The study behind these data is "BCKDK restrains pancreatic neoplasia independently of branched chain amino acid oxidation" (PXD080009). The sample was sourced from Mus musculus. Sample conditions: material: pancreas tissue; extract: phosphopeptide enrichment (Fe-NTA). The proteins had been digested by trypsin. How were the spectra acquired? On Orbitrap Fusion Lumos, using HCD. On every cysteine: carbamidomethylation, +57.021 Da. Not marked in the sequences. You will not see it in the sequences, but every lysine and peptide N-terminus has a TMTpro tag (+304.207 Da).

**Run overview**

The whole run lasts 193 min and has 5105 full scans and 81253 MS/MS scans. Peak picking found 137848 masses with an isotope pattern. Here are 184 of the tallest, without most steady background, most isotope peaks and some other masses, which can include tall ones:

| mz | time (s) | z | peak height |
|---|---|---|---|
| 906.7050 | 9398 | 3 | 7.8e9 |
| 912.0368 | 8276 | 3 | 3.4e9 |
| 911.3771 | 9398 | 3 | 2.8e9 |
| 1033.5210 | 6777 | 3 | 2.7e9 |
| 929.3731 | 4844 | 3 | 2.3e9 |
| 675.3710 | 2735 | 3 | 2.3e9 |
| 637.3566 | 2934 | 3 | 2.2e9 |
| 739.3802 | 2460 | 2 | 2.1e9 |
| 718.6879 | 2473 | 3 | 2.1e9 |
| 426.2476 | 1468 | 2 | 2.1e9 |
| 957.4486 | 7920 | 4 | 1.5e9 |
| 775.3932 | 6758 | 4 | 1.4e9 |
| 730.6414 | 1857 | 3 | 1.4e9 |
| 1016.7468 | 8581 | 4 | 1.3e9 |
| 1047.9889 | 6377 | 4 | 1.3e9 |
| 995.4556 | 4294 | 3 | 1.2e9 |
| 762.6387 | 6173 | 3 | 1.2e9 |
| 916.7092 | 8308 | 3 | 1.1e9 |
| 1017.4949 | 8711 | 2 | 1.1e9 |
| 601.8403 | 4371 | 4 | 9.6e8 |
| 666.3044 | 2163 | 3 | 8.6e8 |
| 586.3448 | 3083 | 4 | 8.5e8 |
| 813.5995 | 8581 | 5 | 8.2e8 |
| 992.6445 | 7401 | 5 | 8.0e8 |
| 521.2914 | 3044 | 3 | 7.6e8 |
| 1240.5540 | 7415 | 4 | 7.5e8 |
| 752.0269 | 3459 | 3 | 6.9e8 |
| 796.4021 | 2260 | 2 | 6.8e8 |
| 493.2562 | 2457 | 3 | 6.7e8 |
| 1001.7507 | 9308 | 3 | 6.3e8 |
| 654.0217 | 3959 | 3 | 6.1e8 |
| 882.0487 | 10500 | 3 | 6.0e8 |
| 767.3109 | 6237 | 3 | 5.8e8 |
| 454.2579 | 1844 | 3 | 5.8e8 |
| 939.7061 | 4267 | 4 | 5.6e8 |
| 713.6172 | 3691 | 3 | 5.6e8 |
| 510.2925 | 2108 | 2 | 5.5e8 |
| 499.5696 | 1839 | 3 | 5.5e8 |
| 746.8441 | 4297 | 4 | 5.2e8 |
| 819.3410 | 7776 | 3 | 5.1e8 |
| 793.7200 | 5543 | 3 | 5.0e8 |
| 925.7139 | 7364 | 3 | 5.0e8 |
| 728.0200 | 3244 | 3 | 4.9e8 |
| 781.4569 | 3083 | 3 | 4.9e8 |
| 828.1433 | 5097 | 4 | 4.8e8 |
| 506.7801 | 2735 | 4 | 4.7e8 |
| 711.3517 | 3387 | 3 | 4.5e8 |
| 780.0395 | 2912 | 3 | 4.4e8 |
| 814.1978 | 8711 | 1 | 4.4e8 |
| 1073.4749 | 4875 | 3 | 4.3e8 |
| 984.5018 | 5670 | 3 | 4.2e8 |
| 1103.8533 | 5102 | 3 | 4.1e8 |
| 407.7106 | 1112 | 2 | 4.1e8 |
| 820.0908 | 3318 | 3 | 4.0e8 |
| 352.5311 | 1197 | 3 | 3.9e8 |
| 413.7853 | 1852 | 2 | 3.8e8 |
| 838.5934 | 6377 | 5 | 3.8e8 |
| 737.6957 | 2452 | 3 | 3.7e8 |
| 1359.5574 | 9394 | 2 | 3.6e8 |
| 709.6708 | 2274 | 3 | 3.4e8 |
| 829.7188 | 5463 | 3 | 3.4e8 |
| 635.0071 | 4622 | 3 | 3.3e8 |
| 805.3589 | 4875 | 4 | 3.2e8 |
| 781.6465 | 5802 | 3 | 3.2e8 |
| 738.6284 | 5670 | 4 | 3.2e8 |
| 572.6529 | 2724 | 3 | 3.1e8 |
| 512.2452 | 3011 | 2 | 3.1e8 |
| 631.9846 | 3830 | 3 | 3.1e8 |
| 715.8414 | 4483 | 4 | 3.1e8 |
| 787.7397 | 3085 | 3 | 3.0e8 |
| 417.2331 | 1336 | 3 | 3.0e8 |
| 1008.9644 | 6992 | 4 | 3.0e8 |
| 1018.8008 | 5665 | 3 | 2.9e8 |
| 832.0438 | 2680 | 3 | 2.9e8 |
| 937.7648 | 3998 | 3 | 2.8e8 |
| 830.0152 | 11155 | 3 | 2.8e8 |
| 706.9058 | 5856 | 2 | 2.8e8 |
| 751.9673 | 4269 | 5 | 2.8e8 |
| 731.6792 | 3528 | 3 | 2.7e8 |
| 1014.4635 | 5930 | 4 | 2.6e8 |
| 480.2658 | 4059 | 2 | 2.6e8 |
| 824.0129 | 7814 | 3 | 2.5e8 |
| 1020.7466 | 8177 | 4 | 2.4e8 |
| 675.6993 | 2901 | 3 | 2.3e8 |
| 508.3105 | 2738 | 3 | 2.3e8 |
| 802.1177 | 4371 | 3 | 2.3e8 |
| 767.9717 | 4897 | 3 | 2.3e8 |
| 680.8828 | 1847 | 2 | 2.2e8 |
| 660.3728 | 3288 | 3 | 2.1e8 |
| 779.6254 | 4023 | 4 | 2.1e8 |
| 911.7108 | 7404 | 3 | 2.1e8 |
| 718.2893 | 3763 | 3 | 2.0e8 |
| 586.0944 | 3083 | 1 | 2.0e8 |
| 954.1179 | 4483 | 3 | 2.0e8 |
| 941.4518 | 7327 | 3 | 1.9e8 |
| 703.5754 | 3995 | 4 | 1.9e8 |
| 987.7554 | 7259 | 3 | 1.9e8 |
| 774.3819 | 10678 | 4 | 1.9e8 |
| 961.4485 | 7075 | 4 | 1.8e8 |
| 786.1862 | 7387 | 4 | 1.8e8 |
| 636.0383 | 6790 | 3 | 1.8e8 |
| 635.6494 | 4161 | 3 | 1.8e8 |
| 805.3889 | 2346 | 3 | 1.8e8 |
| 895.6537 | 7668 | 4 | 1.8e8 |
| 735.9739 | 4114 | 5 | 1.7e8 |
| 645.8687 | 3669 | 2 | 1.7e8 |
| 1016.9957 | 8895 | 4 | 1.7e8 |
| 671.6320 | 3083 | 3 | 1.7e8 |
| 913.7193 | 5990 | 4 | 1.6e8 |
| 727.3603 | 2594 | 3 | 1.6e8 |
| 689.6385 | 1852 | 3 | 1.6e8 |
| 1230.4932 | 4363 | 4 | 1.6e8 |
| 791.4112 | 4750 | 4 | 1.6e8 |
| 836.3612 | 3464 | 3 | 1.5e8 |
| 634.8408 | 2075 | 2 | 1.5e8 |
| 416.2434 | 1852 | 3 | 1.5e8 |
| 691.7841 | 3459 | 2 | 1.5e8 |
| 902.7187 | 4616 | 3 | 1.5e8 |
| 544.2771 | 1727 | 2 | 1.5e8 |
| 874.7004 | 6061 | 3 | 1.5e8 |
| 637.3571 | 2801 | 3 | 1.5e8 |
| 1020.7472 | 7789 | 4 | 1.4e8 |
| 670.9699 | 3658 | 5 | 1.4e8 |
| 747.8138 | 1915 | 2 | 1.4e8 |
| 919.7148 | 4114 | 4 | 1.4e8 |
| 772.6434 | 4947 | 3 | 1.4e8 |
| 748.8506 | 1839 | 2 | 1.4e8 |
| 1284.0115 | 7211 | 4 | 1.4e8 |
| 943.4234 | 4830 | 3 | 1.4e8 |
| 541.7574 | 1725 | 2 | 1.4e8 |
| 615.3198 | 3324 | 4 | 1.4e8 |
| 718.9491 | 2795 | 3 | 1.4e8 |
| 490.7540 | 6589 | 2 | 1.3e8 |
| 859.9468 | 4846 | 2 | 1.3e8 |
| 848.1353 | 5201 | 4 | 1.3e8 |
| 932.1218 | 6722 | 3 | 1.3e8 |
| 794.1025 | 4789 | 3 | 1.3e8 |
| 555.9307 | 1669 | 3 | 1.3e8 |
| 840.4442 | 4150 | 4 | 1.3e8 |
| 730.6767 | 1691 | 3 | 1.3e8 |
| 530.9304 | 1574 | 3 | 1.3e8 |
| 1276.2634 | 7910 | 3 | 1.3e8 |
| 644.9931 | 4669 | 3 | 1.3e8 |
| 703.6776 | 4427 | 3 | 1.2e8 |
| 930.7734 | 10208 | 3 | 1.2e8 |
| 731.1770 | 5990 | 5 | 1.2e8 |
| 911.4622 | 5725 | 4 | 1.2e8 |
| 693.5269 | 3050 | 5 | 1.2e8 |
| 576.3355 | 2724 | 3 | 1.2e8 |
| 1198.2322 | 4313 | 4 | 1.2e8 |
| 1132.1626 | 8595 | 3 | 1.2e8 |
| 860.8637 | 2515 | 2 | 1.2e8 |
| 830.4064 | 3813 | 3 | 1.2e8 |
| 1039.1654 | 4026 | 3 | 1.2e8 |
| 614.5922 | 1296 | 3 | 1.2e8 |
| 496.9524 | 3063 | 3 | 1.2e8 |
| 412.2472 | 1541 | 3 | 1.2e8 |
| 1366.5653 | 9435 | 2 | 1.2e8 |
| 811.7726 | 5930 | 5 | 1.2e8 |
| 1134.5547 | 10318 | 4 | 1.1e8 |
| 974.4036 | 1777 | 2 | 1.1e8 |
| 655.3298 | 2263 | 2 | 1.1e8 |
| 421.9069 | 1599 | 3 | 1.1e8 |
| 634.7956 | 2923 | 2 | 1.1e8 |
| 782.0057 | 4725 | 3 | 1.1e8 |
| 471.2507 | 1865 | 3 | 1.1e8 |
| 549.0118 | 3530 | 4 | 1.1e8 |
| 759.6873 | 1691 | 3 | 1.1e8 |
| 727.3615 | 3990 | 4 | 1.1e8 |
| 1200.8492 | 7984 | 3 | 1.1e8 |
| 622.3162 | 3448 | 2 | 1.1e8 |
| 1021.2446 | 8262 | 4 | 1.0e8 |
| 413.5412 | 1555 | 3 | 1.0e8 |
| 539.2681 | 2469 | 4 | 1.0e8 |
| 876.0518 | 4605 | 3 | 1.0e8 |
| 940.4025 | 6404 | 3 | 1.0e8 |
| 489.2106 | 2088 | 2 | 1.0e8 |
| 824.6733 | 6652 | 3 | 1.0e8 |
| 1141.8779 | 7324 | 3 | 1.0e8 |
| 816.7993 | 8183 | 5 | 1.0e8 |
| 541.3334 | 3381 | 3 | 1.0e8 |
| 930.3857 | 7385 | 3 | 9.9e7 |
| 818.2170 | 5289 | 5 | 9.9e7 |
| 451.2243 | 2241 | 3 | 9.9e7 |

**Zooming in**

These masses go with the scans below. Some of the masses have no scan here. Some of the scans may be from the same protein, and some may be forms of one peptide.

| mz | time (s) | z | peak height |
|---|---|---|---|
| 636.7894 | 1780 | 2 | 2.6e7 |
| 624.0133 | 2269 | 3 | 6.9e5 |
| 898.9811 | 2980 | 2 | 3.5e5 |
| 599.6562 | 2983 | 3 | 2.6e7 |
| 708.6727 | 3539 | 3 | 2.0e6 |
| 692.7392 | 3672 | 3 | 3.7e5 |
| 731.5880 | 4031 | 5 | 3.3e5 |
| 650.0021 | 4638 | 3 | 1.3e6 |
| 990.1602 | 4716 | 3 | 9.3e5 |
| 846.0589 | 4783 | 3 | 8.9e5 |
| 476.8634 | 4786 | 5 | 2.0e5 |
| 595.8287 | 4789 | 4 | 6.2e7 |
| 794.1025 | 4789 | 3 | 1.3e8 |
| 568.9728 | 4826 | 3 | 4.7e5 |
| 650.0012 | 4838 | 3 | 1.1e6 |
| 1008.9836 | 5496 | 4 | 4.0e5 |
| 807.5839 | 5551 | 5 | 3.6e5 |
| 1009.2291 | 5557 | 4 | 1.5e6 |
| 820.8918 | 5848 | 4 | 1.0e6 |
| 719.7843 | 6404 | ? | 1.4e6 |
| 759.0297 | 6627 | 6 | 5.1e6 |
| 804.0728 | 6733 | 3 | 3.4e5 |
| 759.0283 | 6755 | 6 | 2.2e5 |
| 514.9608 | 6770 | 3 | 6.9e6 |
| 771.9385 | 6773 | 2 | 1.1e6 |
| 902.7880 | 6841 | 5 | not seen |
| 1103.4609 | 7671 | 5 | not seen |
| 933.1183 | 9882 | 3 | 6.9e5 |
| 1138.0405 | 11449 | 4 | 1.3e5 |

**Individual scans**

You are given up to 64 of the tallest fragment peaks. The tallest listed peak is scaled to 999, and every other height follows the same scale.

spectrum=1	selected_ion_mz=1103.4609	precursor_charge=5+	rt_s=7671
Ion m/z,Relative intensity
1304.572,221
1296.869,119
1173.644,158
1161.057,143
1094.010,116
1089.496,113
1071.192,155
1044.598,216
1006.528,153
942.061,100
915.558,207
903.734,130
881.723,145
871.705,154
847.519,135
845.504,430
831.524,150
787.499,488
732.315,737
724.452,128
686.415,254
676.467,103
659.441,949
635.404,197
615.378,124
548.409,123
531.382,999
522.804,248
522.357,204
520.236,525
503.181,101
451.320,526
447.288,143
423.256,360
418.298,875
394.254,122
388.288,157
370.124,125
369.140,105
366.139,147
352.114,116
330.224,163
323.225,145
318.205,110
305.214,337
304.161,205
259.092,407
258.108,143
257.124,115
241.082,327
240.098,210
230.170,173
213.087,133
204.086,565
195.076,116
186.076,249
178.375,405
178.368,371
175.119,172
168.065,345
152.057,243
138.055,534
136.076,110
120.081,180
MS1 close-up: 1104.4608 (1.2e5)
Identified fragments:
mz,ion
175.119,y1 +R
304.161,y2 +E
520.236,y4 +SE
732.315,y6 +PD
1304.572,y11
418.298,b1 +L
531.382,b2 +L
659.441,b3 +Q
787.499,b4 +Q
915.558,b5 +Q
1044.598,b6 +E
1173.644,b7 +E
120.081,F immonium
305.214,cleaved tag
Plausible peptides:
- LLQQQEEEEACFEEEEDS(+79.97)DEEDQRS(+79.97)DKDSEAWVPDSEER - moderate
- LLQQQEEEEACFEEEEDS(+79.97)DEEDQRSDKDS(+79.97)EAWVPDSEER - very low
Positional isomers that this scan does not fully resolve.
From: Coiled-coil domain-containing protein 97 (Ccdc97, Q9DBT3)

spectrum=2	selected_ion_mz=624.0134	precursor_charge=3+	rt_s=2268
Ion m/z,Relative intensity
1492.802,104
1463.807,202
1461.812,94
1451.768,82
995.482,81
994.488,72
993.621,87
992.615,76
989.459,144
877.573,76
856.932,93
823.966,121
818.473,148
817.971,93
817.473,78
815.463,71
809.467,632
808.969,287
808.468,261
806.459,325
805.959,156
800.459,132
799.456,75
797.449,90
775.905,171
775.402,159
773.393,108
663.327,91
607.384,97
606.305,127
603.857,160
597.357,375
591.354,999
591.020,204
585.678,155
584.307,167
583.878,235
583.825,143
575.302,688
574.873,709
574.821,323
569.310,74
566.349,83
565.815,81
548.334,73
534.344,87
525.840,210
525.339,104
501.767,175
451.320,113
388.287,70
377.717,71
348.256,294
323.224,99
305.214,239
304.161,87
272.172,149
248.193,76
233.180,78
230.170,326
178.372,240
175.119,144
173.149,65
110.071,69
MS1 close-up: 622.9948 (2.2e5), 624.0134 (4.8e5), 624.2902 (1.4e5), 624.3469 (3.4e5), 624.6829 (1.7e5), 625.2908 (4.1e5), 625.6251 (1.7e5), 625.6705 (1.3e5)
Identified fragments:
mz,ion
175.119,y1 +R
534.344,y4 +LVF
584.307,y9²⁺
818.473,b5
575.302,y9-H2O²⁺
800.459,b5-H2O
305.214,cleaved tag
Plausible peptides:
- EVLGDLEEFLVFR - low
From: Phospholipid-transporting ATPase ABCA3 (Abca3, Q8R420), if the peptide is right

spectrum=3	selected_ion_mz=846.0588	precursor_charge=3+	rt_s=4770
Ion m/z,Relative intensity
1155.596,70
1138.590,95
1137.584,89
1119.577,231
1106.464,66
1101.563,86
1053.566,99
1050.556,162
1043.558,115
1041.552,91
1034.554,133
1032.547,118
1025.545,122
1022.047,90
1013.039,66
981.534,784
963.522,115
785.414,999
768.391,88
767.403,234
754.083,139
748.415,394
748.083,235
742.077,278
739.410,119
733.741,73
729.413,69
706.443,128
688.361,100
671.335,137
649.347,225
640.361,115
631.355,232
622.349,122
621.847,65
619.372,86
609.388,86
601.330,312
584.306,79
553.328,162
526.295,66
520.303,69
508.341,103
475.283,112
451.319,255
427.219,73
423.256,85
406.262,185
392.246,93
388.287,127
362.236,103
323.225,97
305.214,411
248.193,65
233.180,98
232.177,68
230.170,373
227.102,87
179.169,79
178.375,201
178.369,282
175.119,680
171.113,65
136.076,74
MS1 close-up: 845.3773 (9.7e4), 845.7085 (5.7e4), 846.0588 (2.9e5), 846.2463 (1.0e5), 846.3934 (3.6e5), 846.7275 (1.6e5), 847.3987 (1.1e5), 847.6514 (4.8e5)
Identified fragments:
mz,ion
175.119,y1 +R
601.330,y5
688.361,y6 +S
785.414,y7 +P
981.534,y9 +PV
406.262,b1 +T
584.306,y5-NH3
671.335,y6-NH3
767.403,y7-H2O
768.391,y7-NH3
963.522,y9-H2O
1050.556,y10-H3PO4
1137.584,y11-H3PO4
475.283,b2-H3PO4
427.219,internal PTLD
305.214,cleaved tag
1138.590,y11-H3PO4 13C
Plausible peptides:
- TS(+79.97)S(+79.97)KESS(+79.97)PVPSPTLDR - moderate
- TS(+79.97)SKES(+79.97)S(+79.97)PVPSPTLDR - very low
- TSS(+79.97)KES(+79.97)S(+79.97)PVPSPTLDR - very low
Positional isomers that this scan does not fully resolve.
From: Spectrin beta chain, non-erythrocytic 1 (Sptbn1, Q62261)

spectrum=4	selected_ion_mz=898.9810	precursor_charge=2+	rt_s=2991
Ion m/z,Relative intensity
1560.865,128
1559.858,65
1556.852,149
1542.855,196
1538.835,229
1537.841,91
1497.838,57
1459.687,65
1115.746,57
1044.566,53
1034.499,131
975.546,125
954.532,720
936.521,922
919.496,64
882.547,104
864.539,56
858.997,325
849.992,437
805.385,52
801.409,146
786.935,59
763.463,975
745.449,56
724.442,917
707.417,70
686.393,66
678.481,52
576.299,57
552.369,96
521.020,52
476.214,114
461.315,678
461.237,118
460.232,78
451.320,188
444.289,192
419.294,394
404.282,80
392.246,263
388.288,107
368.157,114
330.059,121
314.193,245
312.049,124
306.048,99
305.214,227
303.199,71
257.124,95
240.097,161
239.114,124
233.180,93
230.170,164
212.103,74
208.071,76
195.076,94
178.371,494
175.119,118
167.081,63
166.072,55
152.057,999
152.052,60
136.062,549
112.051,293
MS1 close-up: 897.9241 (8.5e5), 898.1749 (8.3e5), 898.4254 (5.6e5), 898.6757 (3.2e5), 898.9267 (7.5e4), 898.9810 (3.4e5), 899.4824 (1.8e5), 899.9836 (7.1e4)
Identified fragments:
mz,ion
451.320,y1 +K
552.369,y2 +T
763.463,y4 +PN
975.546,y6 +PD
461.315,b1 +R
1034.499,b6
745.449,y4-H2O
1044.566,y7-H3PO4
724.442,b4-H3PO4
805.385,b4-NH3
936.521,b6-H3PO4
849.992,precursor-H3PO4²⁺
305.214,cleaved tag
Plausible peptides:
- RPPS(+79.97)PDPNTK - very high
From: Spectrin beta chain, non-erythrocytic 1 (Sptbn1, Q62261)

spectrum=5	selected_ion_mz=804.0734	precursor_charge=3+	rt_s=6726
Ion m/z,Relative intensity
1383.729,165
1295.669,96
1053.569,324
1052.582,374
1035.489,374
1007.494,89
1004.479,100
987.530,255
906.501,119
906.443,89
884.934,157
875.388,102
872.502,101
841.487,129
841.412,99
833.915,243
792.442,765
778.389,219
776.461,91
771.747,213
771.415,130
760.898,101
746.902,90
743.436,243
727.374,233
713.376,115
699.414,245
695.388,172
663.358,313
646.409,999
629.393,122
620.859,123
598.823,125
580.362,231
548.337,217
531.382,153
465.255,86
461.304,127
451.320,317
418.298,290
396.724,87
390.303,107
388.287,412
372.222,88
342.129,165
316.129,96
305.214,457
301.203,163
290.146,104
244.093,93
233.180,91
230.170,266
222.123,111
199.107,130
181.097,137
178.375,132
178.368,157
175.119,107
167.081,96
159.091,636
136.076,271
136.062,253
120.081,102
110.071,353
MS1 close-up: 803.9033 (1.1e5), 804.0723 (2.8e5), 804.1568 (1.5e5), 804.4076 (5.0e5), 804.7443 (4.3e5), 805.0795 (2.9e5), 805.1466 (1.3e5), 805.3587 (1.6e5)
Identified fragments:
mz,ion
451.320,y1 +K
580.362,y2 +E
695.388,y3 +D
792.442,y4 +P
396.724,y4²⁺
465.255,y5²⁺ +H
418.298,b1 +L
531.382,b2 +L
646.409,b3 +D
872.502,b5 +PE
987.530,b6 +D
663.358,y9-H3PO4²⁺
833.915,y12-H3PO4²⁺
1383.729,b10-H3PO4
760.898,b11-H3PO4²⁺
390.303,a1
771.415,precursor-H3PO4³⁺
342.129,internal DPE
110.071,H immonium
305.214,cleaved tag
771.747,precursor-H3PO4³⁺ 13C
Plausible peptides:
- LLDPEDIS(+79.97)VDHPDEK - very high
From: Spectrin beta chain, non-erythrocytic 1 (Sptbn1, Q62261)

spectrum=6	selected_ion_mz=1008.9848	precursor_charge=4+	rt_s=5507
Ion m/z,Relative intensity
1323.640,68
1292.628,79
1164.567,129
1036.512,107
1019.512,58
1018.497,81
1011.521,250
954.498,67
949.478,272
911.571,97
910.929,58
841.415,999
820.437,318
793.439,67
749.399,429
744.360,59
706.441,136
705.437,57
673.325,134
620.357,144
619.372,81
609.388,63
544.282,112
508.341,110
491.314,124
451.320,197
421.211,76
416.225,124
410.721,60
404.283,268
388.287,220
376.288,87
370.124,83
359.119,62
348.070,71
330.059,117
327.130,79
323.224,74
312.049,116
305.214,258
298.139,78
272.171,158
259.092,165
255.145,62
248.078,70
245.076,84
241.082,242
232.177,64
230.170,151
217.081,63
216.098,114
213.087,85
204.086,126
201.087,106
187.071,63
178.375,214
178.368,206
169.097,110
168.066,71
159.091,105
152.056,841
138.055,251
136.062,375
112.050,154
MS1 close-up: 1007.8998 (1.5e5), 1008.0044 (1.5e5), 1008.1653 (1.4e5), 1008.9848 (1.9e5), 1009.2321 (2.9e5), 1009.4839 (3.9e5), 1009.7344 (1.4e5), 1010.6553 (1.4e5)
Identified fragments:
mz,ion
272.171,y2 +PR
416.225,y4 +GS
544.282,y5 +Q
673.325,y6 +E
744.360,y7 +A
841.415,y8 +P
421.211,y8²⁺
954.498,y9 +L
1011.521,y10 +G
404.283,b1 +V
491.314,b2 +S
620.357,b3 +E
749.399,b4 +E
820.437,b5 +A
949.478,b6 +E
1036.512,b7 +S
1164.567,b8 +Q
1292.628,b9 +Q
255.145,y2-NH3
1018.497,b7-H2O
376.288,a1
169.097,internal PA
201.087,internal EA
216.098,internal SQ
217.081,internal SE
241.082,internal EE-H2O
259.092,internal EE
298.139,internal PAE
159.091,W immonium
305.214,cleaved tag
Plausible peptides:
- VSEEAESQQWDTS(+79.97)KGDQVSQNGLPAEQGSPR - low
- VSEEAESQQWDTSKGDQVS(+79.97)QNGLPAEQGSPR - very low
- VSEEAESQQWDT(+79.97)SKGDQVSQNGLPAEQGSPR - very low
Positional isomers that this scan does not fully resolve.
From: Spectrin beta chain, non-erythrocytic 1 (Sptbn1, Q62261)

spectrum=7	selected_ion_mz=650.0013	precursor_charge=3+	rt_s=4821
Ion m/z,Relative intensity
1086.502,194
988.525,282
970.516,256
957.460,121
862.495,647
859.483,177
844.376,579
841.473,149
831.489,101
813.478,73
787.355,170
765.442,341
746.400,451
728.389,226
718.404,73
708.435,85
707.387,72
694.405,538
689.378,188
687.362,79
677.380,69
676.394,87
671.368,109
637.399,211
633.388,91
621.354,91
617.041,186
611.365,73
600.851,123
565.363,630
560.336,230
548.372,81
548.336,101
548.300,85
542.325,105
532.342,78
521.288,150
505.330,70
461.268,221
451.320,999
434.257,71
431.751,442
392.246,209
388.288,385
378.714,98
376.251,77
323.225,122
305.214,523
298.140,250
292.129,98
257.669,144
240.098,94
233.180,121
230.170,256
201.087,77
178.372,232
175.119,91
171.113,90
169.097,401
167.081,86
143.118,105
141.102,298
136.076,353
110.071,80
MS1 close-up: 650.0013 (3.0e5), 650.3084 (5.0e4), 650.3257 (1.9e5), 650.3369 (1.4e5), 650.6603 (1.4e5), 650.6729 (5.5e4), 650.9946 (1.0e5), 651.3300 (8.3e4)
Identified fragments:
mz,ion
451.320,y1 +K
565.363,y2 +N
694.405,y3 +E
765.442,y4 +A
862.495,y5 +P
431.751,y5²⁺
392.246,b1 +S
787.355,b4 +S(+79.97)VE
844.376,b5 +G
957.460,b6 +L
1086.502,b7 +E
548.336,y2-NH3
676.394,y3-H2O
677.380,y3-NH3
461.268,b2-H3PO4
560.336,b3-H3PO4
689.378,b4-H3PO4
746.400,b5-H3PO4
859.483,b6-H3PO4
988.525,b7-H3PO4
141.102,internal PA-CO
143.118,internal GL-CO
169.097,internal PA
171.113,internal GL
201.087,internal AE
298.140,internal EPA
305.214,cleaved tag
Plausible peptides:
- SS(+79.97)VEGLEPAENK - very high
From: Signal recognition particle 14 kDa protein (Srp14, P16254)

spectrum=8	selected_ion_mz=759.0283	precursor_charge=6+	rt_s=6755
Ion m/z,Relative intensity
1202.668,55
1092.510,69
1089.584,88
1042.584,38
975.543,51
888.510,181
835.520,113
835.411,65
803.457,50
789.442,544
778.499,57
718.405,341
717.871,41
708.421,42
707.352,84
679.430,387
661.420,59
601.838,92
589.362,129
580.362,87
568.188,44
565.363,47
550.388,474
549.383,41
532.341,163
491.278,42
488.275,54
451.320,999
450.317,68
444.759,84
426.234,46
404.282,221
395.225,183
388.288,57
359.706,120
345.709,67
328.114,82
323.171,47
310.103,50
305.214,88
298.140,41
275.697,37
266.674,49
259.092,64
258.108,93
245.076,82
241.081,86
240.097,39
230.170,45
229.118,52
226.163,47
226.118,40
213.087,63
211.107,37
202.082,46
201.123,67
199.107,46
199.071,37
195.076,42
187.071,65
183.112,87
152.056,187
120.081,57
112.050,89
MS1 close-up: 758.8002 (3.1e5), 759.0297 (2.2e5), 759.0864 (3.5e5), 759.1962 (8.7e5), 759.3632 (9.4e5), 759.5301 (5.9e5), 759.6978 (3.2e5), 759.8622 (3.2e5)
Identified fragments:
mz,ion
451.320,y1 +K
226.163,y1²⁺
550.388,y2 +V
275.697,y2²⁺
679.430,y3 +E
778.499,y4 +V
835.520,y5 +G
404.282,b1 +V
532.341,b2 +Q
589.362,b3 +G
718.405,b4 +E
789.442,b5 +A
888.510,b6 +V
975.543,b7 +S
1089.584,b8 +N
1202.668,b9 +I
661.420,y3-H2O
183.112,internal TV-H2O
187.071,internal GE
199.107,internal PT
201.123,internal TV
202.082,internal SN
211.107,internal EV-H2O
229.118,internal EV
240.097,internal QE-H2O
241.081,internal EE-H2O
245.076,internal DE
258.108,internal QE
259.092,internal EE
426.234,internal PTVQ
305.214,cleaved tag
Plausible peptides:
- VQGEAVSNIQENTQT(+79.97)PTVQEESEEEEVDETGVEVK - very low
- VQGEAVSNIQENTQTPTVQEESEEEEVDET(+79.97)GVEVK - very low
- VQGEAVSNIQENTQTPTVQEES(+79.97)EEEEVDETGVEVK - very low
- VQGEAVSNIQENT(+79.97)QTPTVQEESEEEEVDETGVEVK - very low
Positional isomers that this scan does not fully resolve.
From: Nascent polypeptide-associated complex subunit alpha (Naca, Q60817), if the peptide is right

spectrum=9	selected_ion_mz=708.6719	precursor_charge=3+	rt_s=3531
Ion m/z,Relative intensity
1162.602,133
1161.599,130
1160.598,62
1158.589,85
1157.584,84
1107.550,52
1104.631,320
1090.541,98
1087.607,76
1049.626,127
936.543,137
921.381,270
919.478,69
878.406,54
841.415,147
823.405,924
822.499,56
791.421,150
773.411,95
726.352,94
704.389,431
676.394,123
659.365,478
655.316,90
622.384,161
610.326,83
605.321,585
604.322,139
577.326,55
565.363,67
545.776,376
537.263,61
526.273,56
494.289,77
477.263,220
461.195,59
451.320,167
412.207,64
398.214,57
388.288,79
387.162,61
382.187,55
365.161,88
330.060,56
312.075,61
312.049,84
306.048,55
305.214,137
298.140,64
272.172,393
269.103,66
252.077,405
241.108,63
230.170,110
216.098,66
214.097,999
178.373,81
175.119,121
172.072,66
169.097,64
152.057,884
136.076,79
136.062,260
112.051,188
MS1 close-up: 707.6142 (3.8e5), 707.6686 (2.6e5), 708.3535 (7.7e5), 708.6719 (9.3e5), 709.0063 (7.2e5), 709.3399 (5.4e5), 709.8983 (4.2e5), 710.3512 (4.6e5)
Identified fragments:
mz,ion
175.119,y1 +R
272.172,y2 +P
921.381,y8
461.195,y8²⁺
477.263,b2 +GD
605.321,b3 +Q
704.389,b4 +V
791.421,b5 +S
919.478,b6 +Q
1090.541,b8 +NG
398.214,y4-H3PO4
526.273,y5-H3PO4
655.316,y6-H3PO4
726.352,y7-H3PO4
823.405,y8-H3PO4
412.207,y8-H3PO4²⁺
1107.550,y11-H3PO4
773.411,b5-H2O
577.326,a3
676.394,a4
298.140,internal PAE
387.162,internal SQNG
305.214,cleaved tag
Plausible peptides:
- GDQVSQNGLPAEQGS(+79.97)PR - very high
From: Spectrin beta chain, non-erythrocytic 1 (Sptbn1, Q62261)

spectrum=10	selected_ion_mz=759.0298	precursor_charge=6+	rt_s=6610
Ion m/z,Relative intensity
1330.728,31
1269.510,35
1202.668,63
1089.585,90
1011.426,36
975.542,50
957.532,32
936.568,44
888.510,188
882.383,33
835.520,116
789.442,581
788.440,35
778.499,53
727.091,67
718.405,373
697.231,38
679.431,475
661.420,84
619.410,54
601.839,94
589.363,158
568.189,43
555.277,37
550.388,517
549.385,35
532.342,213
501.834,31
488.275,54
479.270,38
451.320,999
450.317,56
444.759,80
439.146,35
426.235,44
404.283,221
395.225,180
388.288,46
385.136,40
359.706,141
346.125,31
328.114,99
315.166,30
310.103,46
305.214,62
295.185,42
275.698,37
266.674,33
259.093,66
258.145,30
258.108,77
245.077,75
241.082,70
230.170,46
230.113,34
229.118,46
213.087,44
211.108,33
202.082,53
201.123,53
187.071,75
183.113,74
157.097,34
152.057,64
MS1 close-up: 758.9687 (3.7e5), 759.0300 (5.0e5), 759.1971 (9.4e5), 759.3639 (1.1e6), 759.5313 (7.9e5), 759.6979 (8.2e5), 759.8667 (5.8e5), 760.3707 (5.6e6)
Identified fragments:
mz,ion
451.320,y1 +K
550.388,y2 +V
275.698,y2²⁺
679.431,y3 +E
778.499,y4 +V
835.520,y5 +G
936.568,y6 +T
404.283,b1 +V
532.342,b2 +Q
589.363,b3 +G
718.405,b4 +E
789.442,b5 +A
888.510,b6 +V
975.542,b7 +S
1089.585,b8 +N
1202.668,b9 +I
1330.728,b10 +Q
661.420,y3-H2O
957.532,b7-H2O
157.097,internal GV
183.113,internal TV-H2O
187.071,internal GE
201.123,internal TV
202.082,internal SN
211.108,internal EV-H2O
229.118,internal EV
230.113,internal TQ
241.082,internal EE-H2O
245.077,internal DE
258.108,internal QE
258.145,internal AVS
259.093,internal EE
315.166,internal SNI
328.114,internal EES-H2O
346.125,internal EES
426.235,internal PTVQ
555.277,internal PTVQE
305.214,cleaved tag
Plausible peptides:
- VQGEAVSNIQENTQT(+79.97)PTVQEESEEEEVDETGVEVK - low
- VQGEAVSNIQENTQTPTVQEES(+79.97)EEEEVDETGVEVK - very low
- VQGEAVSNIQENT(+79.97)QTPTVQEESEEEEVDETGVEVK - very low
- VQGEAVSNIQENTQTPT(+79.97)VQEESEEEEVDETGVEVK - very low
Positional isomers that this scan does not fully resolve.
From: Nascent polypeptide-associated complex subunit alpha (Naca, Q60817)

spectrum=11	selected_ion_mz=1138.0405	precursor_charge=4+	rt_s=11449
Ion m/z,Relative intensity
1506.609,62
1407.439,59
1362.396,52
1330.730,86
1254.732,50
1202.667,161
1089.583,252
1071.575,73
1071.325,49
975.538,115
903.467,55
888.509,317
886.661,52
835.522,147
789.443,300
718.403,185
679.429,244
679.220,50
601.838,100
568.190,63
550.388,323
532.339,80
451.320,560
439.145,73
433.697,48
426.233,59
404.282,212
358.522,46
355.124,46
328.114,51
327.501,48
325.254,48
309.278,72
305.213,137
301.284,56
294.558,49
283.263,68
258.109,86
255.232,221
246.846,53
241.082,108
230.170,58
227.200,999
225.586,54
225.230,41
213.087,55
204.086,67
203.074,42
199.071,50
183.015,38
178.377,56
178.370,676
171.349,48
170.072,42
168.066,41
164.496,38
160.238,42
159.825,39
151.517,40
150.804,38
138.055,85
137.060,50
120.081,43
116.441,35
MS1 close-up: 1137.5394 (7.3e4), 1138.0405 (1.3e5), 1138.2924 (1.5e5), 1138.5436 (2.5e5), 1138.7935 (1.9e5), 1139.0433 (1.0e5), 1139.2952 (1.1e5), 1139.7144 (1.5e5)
Identified fragments:
mz,ion
451.320,y1 +K
550.388,y2 +V
679.429,y3 +E
835.522,y5 +GV
404.282,b1 +V
532.339,b2 +Q
718.403,b4 +GE
789.443,b5 +A
888.509,b6 +V
975.538,b7 +S
1089.583,b8 +N
1202.667,b9 +I
1330.730,b10 +Q
1071.575,b8-H2O
258.109,internal QE
426.233,internal PTVQ
305.213,cleaved tag
Plausible peptides:
- VQGEAVSNIQENTQT(+79.97)PTVQEESEEEEVDETGVEVK - very low
- VQGEAVSNIQENTQTPTVQEES(+79.97)EEEEVDETGVEVK - very low
- VQGEAVSNIQENTQTPTVQEESEEEEVDET(+79.97)GVEVK - very low
- VQGEAVSNIQENT(+79.97)QTPTVQEESEEEEVDETGVEVK - very low
Positional isomers that this scan does not fully resolve.
From: Nascent polypeptide-associated complex subunit alpha (Naca, Q60817), if the peptide is right

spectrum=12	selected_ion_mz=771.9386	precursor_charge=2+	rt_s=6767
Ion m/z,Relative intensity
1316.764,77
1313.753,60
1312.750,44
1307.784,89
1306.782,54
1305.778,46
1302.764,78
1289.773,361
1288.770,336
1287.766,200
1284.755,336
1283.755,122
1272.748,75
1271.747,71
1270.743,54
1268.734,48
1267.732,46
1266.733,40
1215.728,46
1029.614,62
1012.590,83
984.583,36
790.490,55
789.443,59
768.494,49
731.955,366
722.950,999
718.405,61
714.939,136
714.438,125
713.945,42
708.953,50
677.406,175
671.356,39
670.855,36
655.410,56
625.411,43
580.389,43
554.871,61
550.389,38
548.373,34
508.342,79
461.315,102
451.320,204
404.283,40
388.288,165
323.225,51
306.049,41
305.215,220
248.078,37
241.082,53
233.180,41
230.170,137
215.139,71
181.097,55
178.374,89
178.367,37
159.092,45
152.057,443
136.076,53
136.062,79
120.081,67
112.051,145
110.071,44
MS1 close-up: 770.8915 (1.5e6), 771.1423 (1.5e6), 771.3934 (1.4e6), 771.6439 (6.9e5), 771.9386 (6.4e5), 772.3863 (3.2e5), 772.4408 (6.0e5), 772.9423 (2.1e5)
Identified fragments:
mz,ion
451.320,y1 +K
508.342,y2 +G
655.410,y3 +F
768.494,y4 +L
461.315,b1 +R
984.583,y6-H3PO4
677.406,b3-H3PO4
790.490,b4-H3PO4
580.389,a2
722.950,precursor-H3PO4²⁺
120.081,F immonium
305.215,cleaved tag
Plausible peptides:
- RFS(+79.97)LFGK - high
From: Spectrin beta chain, non-erythrocytic 1 (Sptbn1, Q62261) (or a close relative)

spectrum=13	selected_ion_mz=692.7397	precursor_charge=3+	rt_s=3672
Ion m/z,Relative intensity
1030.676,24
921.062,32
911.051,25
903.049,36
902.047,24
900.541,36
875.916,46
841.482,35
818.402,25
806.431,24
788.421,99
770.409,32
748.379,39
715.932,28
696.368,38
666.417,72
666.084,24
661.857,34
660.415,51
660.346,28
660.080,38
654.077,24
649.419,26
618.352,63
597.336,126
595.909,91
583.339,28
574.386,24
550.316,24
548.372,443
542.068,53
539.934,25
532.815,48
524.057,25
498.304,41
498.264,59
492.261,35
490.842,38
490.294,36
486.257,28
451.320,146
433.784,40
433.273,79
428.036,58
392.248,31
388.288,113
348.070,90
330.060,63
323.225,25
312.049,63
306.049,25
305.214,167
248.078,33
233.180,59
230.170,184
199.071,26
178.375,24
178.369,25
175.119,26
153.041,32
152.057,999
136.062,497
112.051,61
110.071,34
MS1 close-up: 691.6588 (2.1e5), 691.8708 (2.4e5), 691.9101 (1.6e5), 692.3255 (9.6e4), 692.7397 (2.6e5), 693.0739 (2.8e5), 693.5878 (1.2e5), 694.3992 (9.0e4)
Identified fragments:
mz,ion
451.320,y1 +K
548.372,y2 +P
490.842,y3²⁺ +K
595.909,y5²⁺ +PI
433.273,b1 +Q
490.294,b2 +G
618.352,b3 +Q
788.421,b5-H3PO4
715.932,b8-H3PO4²⁺
660.080,precursor-H3PO4³⁺
305.214,cleaved tag
660.415,precursor-H3PO4³⁺ 13C
Plausible peptides:
- QGQTS(+79.97)PIKPK - moderate
- QGQT(+79.97)SPIKPK - very low
Positional isomers that this scan does not fully resolve.
From: Protein TANC2 (Tanc2, A2A690)

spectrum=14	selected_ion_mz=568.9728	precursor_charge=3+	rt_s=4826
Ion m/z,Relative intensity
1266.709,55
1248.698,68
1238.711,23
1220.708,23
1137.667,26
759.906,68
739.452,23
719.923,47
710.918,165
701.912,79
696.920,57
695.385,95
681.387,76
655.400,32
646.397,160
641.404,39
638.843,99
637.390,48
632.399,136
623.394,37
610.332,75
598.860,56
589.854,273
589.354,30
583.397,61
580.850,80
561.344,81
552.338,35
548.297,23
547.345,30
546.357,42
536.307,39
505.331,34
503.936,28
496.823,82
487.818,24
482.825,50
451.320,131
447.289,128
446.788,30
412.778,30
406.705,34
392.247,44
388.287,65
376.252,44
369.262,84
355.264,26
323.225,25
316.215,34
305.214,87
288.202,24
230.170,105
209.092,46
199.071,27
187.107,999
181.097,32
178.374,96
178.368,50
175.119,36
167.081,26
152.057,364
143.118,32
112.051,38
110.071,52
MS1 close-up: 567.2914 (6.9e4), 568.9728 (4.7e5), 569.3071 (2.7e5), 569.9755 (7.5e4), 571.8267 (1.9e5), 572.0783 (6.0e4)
Identified fragments:
mz,ion
187.107,y2 +PA
369.262,b1²⁺ +K
412.778,b2²⁺ +S
610.332,b5²⁺ +S(+79.97)VE
638.843,b6²⁺ +G
695.385,b7²⁺ +L
759.906,b8²⁺ +E
447.289,b3-H3PO4²⁺
496.823,b4-H3PO4²⁺
561.344,b5-H3PO4²⁺
589.854,b6-H3PO4²⁺
646.397,b7-H3PO4²⁺
710.918,b8-H3PO4²⁺
305.214,cleaved tag
Plausible peptides:
- KSS(+79.97)VEGLEPA - high
- KS(+79.97)SVEGLEPA - very low
Positional isomers that this scan does not fully resolve.
From: Signal recognition particle 14 kDa protein (Srp14, P16254)

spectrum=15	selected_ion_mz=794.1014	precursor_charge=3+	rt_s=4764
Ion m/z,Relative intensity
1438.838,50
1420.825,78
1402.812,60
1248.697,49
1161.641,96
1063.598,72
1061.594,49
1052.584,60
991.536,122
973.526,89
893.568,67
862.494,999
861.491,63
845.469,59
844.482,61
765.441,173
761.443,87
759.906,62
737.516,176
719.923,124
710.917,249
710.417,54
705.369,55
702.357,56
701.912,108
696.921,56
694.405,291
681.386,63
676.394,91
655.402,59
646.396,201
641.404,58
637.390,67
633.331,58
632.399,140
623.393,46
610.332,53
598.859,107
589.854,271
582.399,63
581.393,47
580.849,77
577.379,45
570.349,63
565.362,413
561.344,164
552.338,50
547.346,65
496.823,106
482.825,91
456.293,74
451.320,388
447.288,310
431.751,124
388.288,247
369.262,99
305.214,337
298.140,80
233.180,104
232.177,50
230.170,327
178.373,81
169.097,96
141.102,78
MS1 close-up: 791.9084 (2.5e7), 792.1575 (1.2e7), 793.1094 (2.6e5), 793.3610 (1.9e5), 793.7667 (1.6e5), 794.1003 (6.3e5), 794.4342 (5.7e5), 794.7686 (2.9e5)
Against scan 7, the neutral mass is about 432.30 Da heavier. The peaks in common include that scan's y1, y2, y3, y4, y5 and y5²⁺.
Identified fragments:
mz,ion
451.320,y1 +K
565.362,y2 +N
694.405,y3 +E
765.441,y4 +A
862.494,y5 +P
431.751,y5²⁺
1161.641,y8 +GLE
737.516,b1 +K
369.262,b1²⁺
610.332,b5²⁺
759.906,b8²⁺ +GLE
676.394,y3-H2O
844.482,y5-H2O
845.469,y5-NH3
893.568,b3-H3PO4
973.526,b3-H2O
447.288,b3-H3PO4²⁺
496.823,b4-H3PO4²⁺
561.344,b5-H3PO4²⁺
589.854,b6-H3PO4²⁺
646.396,b7-H3PO4²⁺
1420.825,b8-H3PO4
710.917,b8-H3PO4²⁺
761.443,precursor-H3PO4³⁺
141.102,internal PA-CO
169.097,internal PA
298.140,internal EPA
305.214,cleaved tag
Plausible peptides:
- KSS(+79.97)VEGLEPAENK - high
- KS(+79.97)SVEGLEPAENK - very low
Positional isomers that this scan does not fully resolve.
From: Signal recognition particle 14 kDa protein (Srp14, P16254)

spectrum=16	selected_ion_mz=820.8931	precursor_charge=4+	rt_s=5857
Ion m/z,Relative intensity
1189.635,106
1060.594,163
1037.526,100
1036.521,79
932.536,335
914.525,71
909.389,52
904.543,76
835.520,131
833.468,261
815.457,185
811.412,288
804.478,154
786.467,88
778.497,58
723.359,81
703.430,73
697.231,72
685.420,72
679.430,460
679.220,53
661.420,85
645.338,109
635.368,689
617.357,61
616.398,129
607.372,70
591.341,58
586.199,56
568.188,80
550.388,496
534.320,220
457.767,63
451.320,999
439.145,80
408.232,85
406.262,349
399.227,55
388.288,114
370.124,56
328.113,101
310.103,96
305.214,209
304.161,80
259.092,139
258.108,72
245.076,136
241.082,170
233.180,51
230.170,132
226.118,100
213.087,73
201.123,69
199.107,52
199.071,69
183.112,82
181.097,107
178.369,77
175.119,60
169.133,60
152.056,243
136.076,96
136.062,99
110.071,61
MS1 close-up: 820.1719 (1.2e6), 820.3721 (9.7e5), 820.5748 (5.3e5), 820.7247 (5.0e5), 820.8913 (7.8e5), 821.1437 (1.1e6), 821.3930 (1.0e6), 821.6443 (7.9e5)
Identified fragments:
mz,ion
451.320,y1 +K
550.388,y2 +V
679.430,y3 +E
778.497,y4 +V
835.520,y5 +G
406.262,b1 +T
534.320,b2 +Q
635.368,b3 +T
833.468,b5 +PT
932.536,b6 +V
1060.594,b7 +Q
1189.635,b8 +E
661.420,y3-H2O
617.357,b3-H2O
815.457,b5-H2O
914.525,b6-H2O
607.372,a3
904.543,a6
181.097,internal TP-H2O
183.112,internal TV-H2O
199.107,internal TP
201.123,internal TV
241.082,internal EE-H2O
245.076,internal DE
258.108,internal QE
259.092,internal EE
305.214,cleaved tag
Plausible peptides:
- TQTPTVQEES(+79.97)EEEEVDETGVEVK - moderate
- TQTPTVQEESEEEEVDET(+79.97)GVEVK - very low
Positional isomers that this scan does not fully resolve.
From: Nascent polypeptide-associated complex subunit alpha (Naca, Q60817)

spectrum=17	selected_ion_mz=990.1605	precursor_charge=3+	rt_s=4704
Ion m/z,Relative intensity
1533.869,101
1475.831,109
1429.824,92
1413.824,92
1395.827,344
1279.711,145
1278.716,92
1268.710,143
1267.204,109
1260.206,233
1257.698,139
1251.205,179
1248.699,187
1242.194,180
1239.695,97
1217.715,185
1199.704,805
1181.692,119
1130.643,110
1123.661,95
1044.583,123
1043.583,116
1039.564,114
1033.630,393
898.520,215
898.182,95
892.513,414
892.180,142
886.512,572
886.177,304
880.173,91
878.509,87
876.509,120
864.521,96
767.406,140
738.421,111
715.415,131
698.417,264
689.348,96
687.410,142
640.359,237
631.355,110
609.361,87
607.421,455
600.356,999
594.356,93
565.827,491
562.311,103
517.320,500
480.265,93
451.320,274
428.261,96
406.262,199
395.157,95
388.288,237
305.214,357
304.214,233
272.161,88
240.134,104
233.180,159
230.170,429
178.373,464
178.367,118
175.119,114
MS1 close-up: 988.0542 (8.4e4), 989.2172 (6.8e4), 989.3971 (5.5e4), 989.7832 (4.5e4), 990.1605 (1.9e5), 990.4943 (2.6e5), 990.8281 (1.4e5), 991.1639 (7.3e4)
Identified fragments:
mz,ion
451.320,y1 +K
607.421,y2 +R
304.214,y2²⁺
1033.630,y6
517.320,y6²⁺
406.262,b1 +T
1199.704,y8-H3PO4
600.356,y8-H3PO4²⁺
1395.827,y10-H3PO4
698.417,y10-H3PO4²⁺
562.311,b3-H3PO4
1123.661,b5-H3PO4
689.348,b7-H3PO4²⁺
305.214,cleaved tag
Plausible peptides:
- TSS(+79.97)KESS(+79.97)PVPS(+79.97)PTLDRK - very low
- TS(+79.97)SKESS(+79.97)PVPS(+79.97)PTLDRK - very low
- TSSKES(+79.97)S(+79.97)PVPS(+79.97)PTLDRK - very low
Positional isomers that this scan does not fully resolve.
From: Spectrin beta chain, non-erythrocytic 1 (Sptbn1, Q62261), if the peptide is right

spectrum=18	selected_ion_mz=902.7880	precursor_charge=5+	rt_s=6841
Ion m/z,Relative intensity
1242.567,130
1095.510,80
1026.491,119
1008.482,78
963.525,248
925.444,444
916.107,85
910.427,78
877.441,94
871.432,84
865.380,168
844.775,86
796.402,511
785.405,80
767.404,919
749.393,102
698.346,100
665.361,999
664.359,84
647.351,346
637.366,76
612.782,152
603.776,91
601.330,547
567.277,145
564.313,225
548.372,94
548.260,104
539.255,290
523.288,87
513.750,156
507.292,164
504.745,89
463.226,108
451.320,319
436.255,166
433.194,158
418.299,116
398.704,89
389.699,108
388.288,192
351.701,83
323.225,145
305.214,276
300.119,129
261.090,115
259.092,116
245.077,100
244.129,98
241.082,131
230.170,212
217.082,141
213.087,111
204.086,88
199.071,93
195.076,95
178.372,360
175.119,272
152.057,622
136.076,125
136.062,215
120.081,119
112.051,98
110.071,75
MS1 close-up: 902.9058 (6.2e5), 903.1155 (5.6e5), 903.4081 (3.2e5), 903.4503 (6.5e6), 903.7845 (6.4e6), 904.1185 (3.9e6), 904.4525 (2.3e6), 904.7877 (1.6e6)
Identified fragments:
mz,ion
175.119,y1 +R
601.330,y5
865.380,y7 +PS(+79.97)
433.194,y7²⁺
436.255,b1 +M
507.292,b2 +A
564.313,b3 +G
665.361,b4 +T
796.402,b5 +M
925.444,b6 +E
1026.491,b7 +T
1242.567,b9 +SE
244.129,y4-NH3²⁺
767.404,y7-H3PO4
963.525,y9-H3PO4
647.351,b4-H2O
1008.482,b7-H2O
1095.510,b8-H2O
637.366,a4
199.071,internal SE-H2O
217.082,internal SE
261.090,internal ME
305.214,cleaved tag
Plausible peptides:
- MAGTMETSEMVNGAAEQRTS(+79.97)S(+79.97)KESS(+79.97)PVPS(+79.97)PTLDR - very low
- MAGTMETSEMVNGAAEQRT(+79.97)SS(+79.97)KESS(+79.97)PVPS(+79.97)PTLDR - very low
- MAGTMETSEMVNGAAEQRT(+79.97)S(+79.97)SKESS(+79.97)PVPS(+79.97)PTLDR - very low
- MAGTMETSEMVNGAAEQRTS(+79.97)S(+79.97)KES(+79.97)SPVPS(+79.97)PTLDR - very low
Positional isomers that this scan does not fully resolve.
From: Spectrin beta chain, non-erythrocytic 1 (Sptbn1, Q62261), if the peptide is right

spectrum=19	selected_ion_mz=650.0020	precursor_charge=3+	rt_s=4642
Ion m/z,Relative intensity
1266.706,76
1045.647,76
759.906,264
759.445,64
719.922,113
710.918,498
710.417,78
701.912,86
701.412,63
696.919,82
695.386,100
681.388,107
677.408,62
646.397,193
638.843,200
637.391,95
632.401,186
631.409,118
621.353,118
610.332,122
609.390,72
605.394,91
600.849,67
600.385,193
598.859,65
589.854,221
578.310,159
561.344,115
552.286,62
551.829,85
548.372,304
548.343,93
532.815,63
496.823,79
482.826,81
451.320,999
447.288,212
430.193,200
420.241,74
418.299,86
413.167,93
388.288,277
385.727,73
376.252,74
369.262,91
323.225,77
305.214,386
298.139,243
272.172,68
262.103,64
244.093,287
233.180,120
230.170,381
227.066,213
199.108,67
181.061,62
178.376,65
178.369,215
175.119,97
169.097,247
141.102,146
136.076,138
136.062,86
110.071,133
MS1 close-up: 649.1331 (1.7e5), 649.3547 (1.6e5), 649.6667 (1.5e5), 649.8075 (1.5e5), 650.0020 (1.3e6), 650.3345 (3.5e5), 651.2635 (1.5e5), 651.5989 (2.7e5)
Against scan 14, the neutral mass is about 243.09 Da heavier. Recurring here: that scan's b1²⁺, b5²⁺, b6²⁺, b7²⁺ and b8²⁺. Moved by the same mass: scan 14's y2 to 430.193 (y4 here).
Identified fragments:
mz,ion
262.103,y2 +EN
430.193,y4 +PA
369.262,b1²⁺ +K
610.332,b5²⁺
638.843,b6²⁺ +G
695.386,b7²⁺ +L
759.906,b8²⁺ +E
244.093,y2-H2O
413.167,y4-NH3
447.288,b3-H3PO4²⁺
496.823,b4-H3PO4²⁺
561.344,b5-H3PO4²⁺
589.854,b6-H3PO4²⁺
646.397,b7-H3PO4²⁺
710.918,b8-H3PO4²⁺
759.445,b9-H3PO4²⁺
298.139,internal EPA
305.214,cleaved tag
Plausible peptides:
- KSS(+79.97)VEGLEPAEN - moderate
- KS(+79.97)SVEGLEPAEN - very low
Positional isomers that this scan does not fully resolve.
From: Signal recognition particle 14 kDa protein (Srp14, P16254)

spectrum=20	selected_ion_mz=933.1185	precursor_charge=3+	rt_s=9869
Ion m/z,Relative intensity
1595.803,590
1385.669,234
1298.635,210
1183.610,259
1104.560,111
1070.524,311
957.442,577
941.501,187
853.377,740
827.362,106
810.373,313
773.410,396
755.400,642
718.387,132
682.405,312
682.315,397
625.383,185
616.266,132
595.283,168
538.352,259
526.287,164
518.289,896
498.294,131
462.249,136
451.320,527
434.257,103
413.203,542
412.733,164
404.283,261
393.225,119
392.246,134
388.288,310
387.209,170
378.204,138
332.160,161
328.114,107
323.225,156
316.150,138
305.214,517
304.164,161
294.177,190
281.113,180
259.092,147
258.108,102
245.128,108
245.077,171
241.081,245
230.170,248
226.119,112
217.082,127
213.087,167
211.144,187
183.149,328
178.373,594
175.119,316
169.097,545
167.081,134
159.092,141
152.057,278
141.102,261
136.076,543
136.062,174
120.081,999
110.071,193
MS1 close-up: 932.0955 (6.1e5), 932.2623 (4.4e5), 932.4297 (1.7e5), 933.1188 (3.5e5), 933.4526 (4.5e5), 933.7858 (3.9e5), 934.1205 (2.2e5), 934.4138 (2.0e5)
Identified fragments:
mz,ion
175.119,y1 +R
304.164,y2 +E
595.283,y4 +YQ
682.315,y5 +S
810.373,y6 +Q
957.442,y7 +F
1070.524,y8 +L
1183.610,y9 +L
1298.635,y10 +D
1385.669,y11 +S
1595.803,y13 +PL
392.246,b1 +S
616.266,b3 +GS(+79.97)
518.289,b3-H3PO4
773.410,b6-H3PO4
853.377,b6-H2O
941.501,b8-H3PO4
1104.560,b9-H3PO4
141.102,internal PA-CO
169.097,internal PA
183.149,internal PL-CO
211.144,internal PL
258.108,internal QE
316.150,internal LSD
332.160,internal PAY
413.203,internal PLSD
526.287,internal PLSDL
120.081,F immonium
136.076,Y immonium
305.214,cleaved tag
Plausible peptides:
- SGS(+79.97)PGTPAYPLSDLLFQSYQER - very high
From: Coiled-coil domain-containing protein 97 (Ccdc97, Q9DBT3)

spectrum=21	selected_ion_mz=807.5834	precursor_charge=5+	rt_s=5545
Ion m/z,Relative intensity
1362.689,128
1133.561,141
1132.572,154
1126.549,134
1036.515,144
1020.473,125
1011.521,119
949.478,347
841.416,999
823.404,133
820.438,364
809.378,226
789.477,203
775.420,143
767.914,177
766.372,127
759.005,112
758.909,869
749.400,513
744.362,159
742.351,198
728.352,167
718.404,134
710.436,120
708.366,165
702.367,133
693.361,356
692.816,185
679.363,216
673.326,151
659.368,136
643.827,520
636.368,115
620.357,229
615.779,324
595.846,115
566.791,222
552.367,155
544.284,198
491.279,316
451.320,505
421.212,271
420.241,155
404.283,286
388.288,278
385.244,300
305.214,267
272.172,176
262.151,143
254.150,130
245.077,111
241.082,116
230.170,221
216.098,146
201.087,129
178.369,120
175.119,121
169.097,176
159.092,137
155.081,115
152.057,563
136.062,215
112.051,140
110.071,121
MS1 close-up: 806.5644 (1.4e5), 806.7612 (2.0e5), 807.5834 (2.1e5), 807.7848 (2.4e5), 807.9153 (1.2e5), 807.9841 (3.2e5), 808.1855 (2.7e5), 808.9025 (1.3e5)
Identified fragments:
mz,ion
175.119,y1 +R
272.172,y2 +P
544.284,y5 +QGS
673.326,y6 +E
744.362,y7 +A
841.416,y8 +P
421.212,y8²⁺
1011.521,y10 +GL
1126.549,y11 +N(+0.98)
404.283,b1 +V
620.357,b3 +SE
749.400,b4 +E
820.438,b5 +A
949.478,b6 +E
1036.515,b7 +S
823.404,y8-H2O
159.092,W immonium
305.214,cleaved tag
Plausible peptides:
- VSEEAESQQWDTSKGDQVS(+79.97)QN(+0.98)GLPAEQGSPR - high
From: Spectrin beta chain, non-erythrocytic 1 (Sptbn1, Q62261)

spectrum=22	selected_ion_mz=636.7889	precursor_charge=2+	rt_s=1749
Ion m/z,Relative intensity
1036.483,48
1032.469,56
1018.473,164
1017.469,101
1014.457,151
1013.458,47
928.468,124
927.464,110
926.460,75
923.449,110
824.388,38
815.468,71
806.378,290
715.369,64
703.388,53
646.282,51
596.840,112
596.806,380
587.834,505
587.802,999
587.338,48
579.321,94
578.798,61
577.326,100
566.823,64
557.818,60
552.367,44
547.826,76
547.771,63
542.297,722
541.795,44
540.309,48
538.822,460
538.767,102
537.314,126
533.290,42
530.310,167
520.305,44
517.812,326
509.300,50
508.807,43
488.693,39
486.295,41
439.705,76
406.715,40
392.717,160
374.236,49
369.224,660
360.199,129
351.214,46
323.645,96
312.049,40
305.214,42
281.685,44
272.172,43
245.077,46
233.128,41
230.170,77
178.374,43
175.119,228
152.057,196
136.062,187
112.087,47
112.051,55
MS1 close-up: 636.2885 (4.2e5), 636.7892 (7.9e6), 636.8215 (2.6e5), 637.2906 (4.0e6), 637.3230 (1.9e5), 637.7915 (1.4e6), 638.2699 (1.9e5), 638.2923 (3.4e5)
Identified fragments:
mz,ion
175.119,y1 +R
272.172,y2 +P
369.224,y3 +P
520.305,b3 +GSA
577.326,b4 +G
351.214,y3-H2O
806.378,b6-H3PO4
587.802,precursor-H3PO4²⁺
112.087,R-NH3 immonium
305.214,cleaved tag
Plausible peptides:
- GSAGCS(+79.97)PPR - very high
From: Polymerase (RNA) I polypeptide D (Polr1d, Q9D1M1)

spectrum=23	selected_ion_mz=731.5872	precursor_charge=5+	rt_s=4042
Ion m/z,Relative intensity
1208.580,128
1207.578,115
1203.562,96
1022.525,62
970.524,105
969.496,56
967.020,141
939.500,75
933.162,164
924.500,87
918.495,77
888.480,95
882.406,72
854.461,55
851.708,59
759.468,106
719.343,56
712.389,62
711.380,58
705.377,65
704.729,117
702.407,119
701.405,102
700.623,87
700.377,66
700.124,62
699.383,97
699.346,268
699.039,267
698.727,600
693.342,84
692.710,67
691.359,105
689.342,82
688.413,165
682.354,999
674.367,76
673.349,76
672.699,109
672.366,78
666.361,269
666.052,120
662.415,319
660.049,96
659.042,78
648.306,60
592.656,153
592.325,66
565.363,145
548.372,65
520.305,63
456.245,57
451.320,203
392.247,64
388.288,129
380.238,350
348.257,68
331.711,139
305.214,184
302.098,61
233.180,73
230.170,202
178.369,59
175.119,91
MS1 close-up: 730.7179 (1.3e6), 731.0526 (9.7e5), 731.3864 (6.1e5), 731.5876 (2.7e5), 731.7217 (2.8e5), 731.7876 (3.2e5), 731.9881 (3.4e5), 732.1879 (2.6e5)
Identified fragments:
mz,ion
451.320,y1 +K
565.363,y2 +N
662.415,y3 +P
331.711,y3²⁺
759.468,y4 +P
380.238,y4²⁺
888.480,b10-H3PO4²⁺
305.214,cleaved tag
Plausible peptides:
- RPNKQEESES(+79.97)PVDRPLTENPPNK - low
- RPNKQEES(+79.97)ESPVDRPLTENPPNK - very low
Positional isomers that this scan does not fully resolve.
From: SRSF protein kinase 1 (Srpk1, O70551), if the peptide is right

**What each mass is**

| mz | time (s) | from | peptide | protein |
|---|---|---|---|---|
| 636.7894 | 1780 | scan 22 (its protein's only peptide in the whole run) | GSAGCS(+79.97)PPR | Polr1d (rests on one peptide) |
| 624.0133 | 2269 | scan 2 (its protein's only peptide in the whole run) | EVLGDLEEFLVFR (uncertain) | Abca3, if the peptide is right (rests on one peptide) |
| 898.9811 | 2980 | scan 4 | RPPS(+79.97)PDPNTK | Sptbn1 |
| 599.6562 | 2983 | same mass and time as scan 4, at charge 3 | RPPS(+79.97)PDPNTK | Sptbn1 |
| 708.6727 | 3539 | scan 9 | GDQVSQNGLPAEQGS(+79.97)PR | Sptbn1 |
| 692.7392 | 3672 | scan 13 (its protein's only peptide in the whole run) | QGQTS(+79.97)PIKPK (site uncertain) | Tanc2 (rests on one peptide) |
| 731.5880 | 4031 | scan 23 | RPNKQEESES(+79.97)PVDRPLTENPPNK (only a guess) | Srpk1, if the peptide is right |
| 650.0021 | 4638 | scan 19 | KSS(+79.97)VEGLEPAEN (site uncertain) | Srp14 |
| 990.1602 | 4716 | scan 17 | TSS(+79.97)KESS(+79.97)PVPS(+79.97)PTLDRK (only a guess) | Sptbn1, if the peptide is right |
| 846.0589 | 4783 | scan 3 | TS(+79.97)S(+79.97)KESS(+79.97)PVPSPTLDR (site uncertain) | Sptbn1 |
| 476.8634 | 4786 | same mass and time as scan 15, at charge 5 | KSS(+79.97)VEGLEPAENK (site uncertain) | Srp14 |
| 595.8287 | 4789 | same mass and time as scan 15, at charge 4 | KSS(+79.97)VEGLEPAENK (site uncertain) | Srp14 |
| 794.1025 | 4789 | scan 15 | KSS(+79.97)VEGLEPAENK (site uncertain) | Srp14 |
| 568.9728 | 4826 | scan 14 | KSS(+79.97)VEGLEPA (site uncertain) | Srp14 |
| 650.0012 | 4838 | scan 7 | SS(+79.97)VEGLEPAENK | Srp14 |
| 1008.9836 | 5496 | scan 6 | VSEEAESQQWDTS(+79.97)KGDQVSQNGLPAEQGSPR (site uncertain) | Sptbn1 |
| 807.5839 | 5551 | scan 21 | VSEEAESQQWDTSKGDQVS(+79.97)QN(+0.98)GLPAEQGSPR | Sptbn1 |
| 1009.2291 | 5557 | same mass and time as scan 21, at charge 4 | VSEEAESQQWDTSKGDQVS(+79.97)QN(+0.98)GLPAEQGSPR | Sptbn1 |
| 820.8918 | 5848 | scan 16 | TQTPTVQEES(+79.97)EEEEVDETGVEVK (site uncertain) | Naca |
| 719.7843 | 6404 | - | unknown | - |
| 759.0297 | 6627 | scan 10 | VQGEAVSNIQENTQT(+79.97)PTVQEESEEEEVDETGVEVK (site uncertain) | Naca |
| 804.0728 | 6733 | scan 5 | LLDPEDIS(+79.97)VDHPDEK | Sptbn1 |
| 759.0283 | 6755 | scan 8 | VQGEAVSNIQENTQT(+79.97)PTVQEESEEEEVDETGVEVK (only a guess) | Naca, if the peptide is right |
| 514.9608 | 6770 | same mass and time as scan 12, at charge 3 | RFS(+79.97)LFGK | Sptbn1 (or a close relative) |
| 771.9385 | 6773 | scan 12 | RFS(+79.97)LFGK | Sptbn1 (or a close relative) |
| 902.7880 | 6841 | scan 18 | MAGTMETSEMVNGAAEQRTS(+79.97)S(+79.97)KESS(+79.97)PVPS(+79.97)PTLDR (only a guess) | Sptbn1, if the peptide is right |
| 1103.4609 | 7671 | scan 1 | LLQQQEEEEACFEEEEDS(+79.97)DEEDQRS(+79.97)DKDSEAWVPDSEER (site uncertain) | Ccdc97 |
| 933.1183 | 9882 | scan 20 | SGS(+79.97)PGTPAYPLSDLLFQSYQER | Ccdc97 |
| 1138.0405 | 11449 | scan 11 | VQGEAVSNIQENTQT(+79.97)PTVQEESEEEEVDETGVEVK (only a guess) | Naca, if the peptide is right |

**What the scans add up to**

- Scans 1 and 20: 2 peptides of Coiled-coil domain-containing protein 97 (Ccdc97, Q9DBT3). These scans cover residues 210-231 and 237-275 of its 340 residues.
- Scans 3, 4, 5, 6, 9, 12 and 21: 6 peptides of Spectrin beta chain, non-erythrocytic 1 (Sptbn1, Q62261). These scans cover residues 250-264, 2099-2139, 2158-2173 and 2355-2361 of its 2363 residues. 1 of the peptides could also come from a close relative. Scans 17 and 18 may belong here too.
- Scans 7, 14, 15 and 19: 4 peptides of Signal recognition particle 14 kDa protein (Srp14, P16254). These scans cover residues 43-55 of its 110 residues.
- Scans 10 and 16: 2 peptides of Nascent polypeptide-associated complex subunit alpha (Naca, Q60817). These scans cover residues 145-179 of its 215 residues. Scans 8 and 11 may belong here too.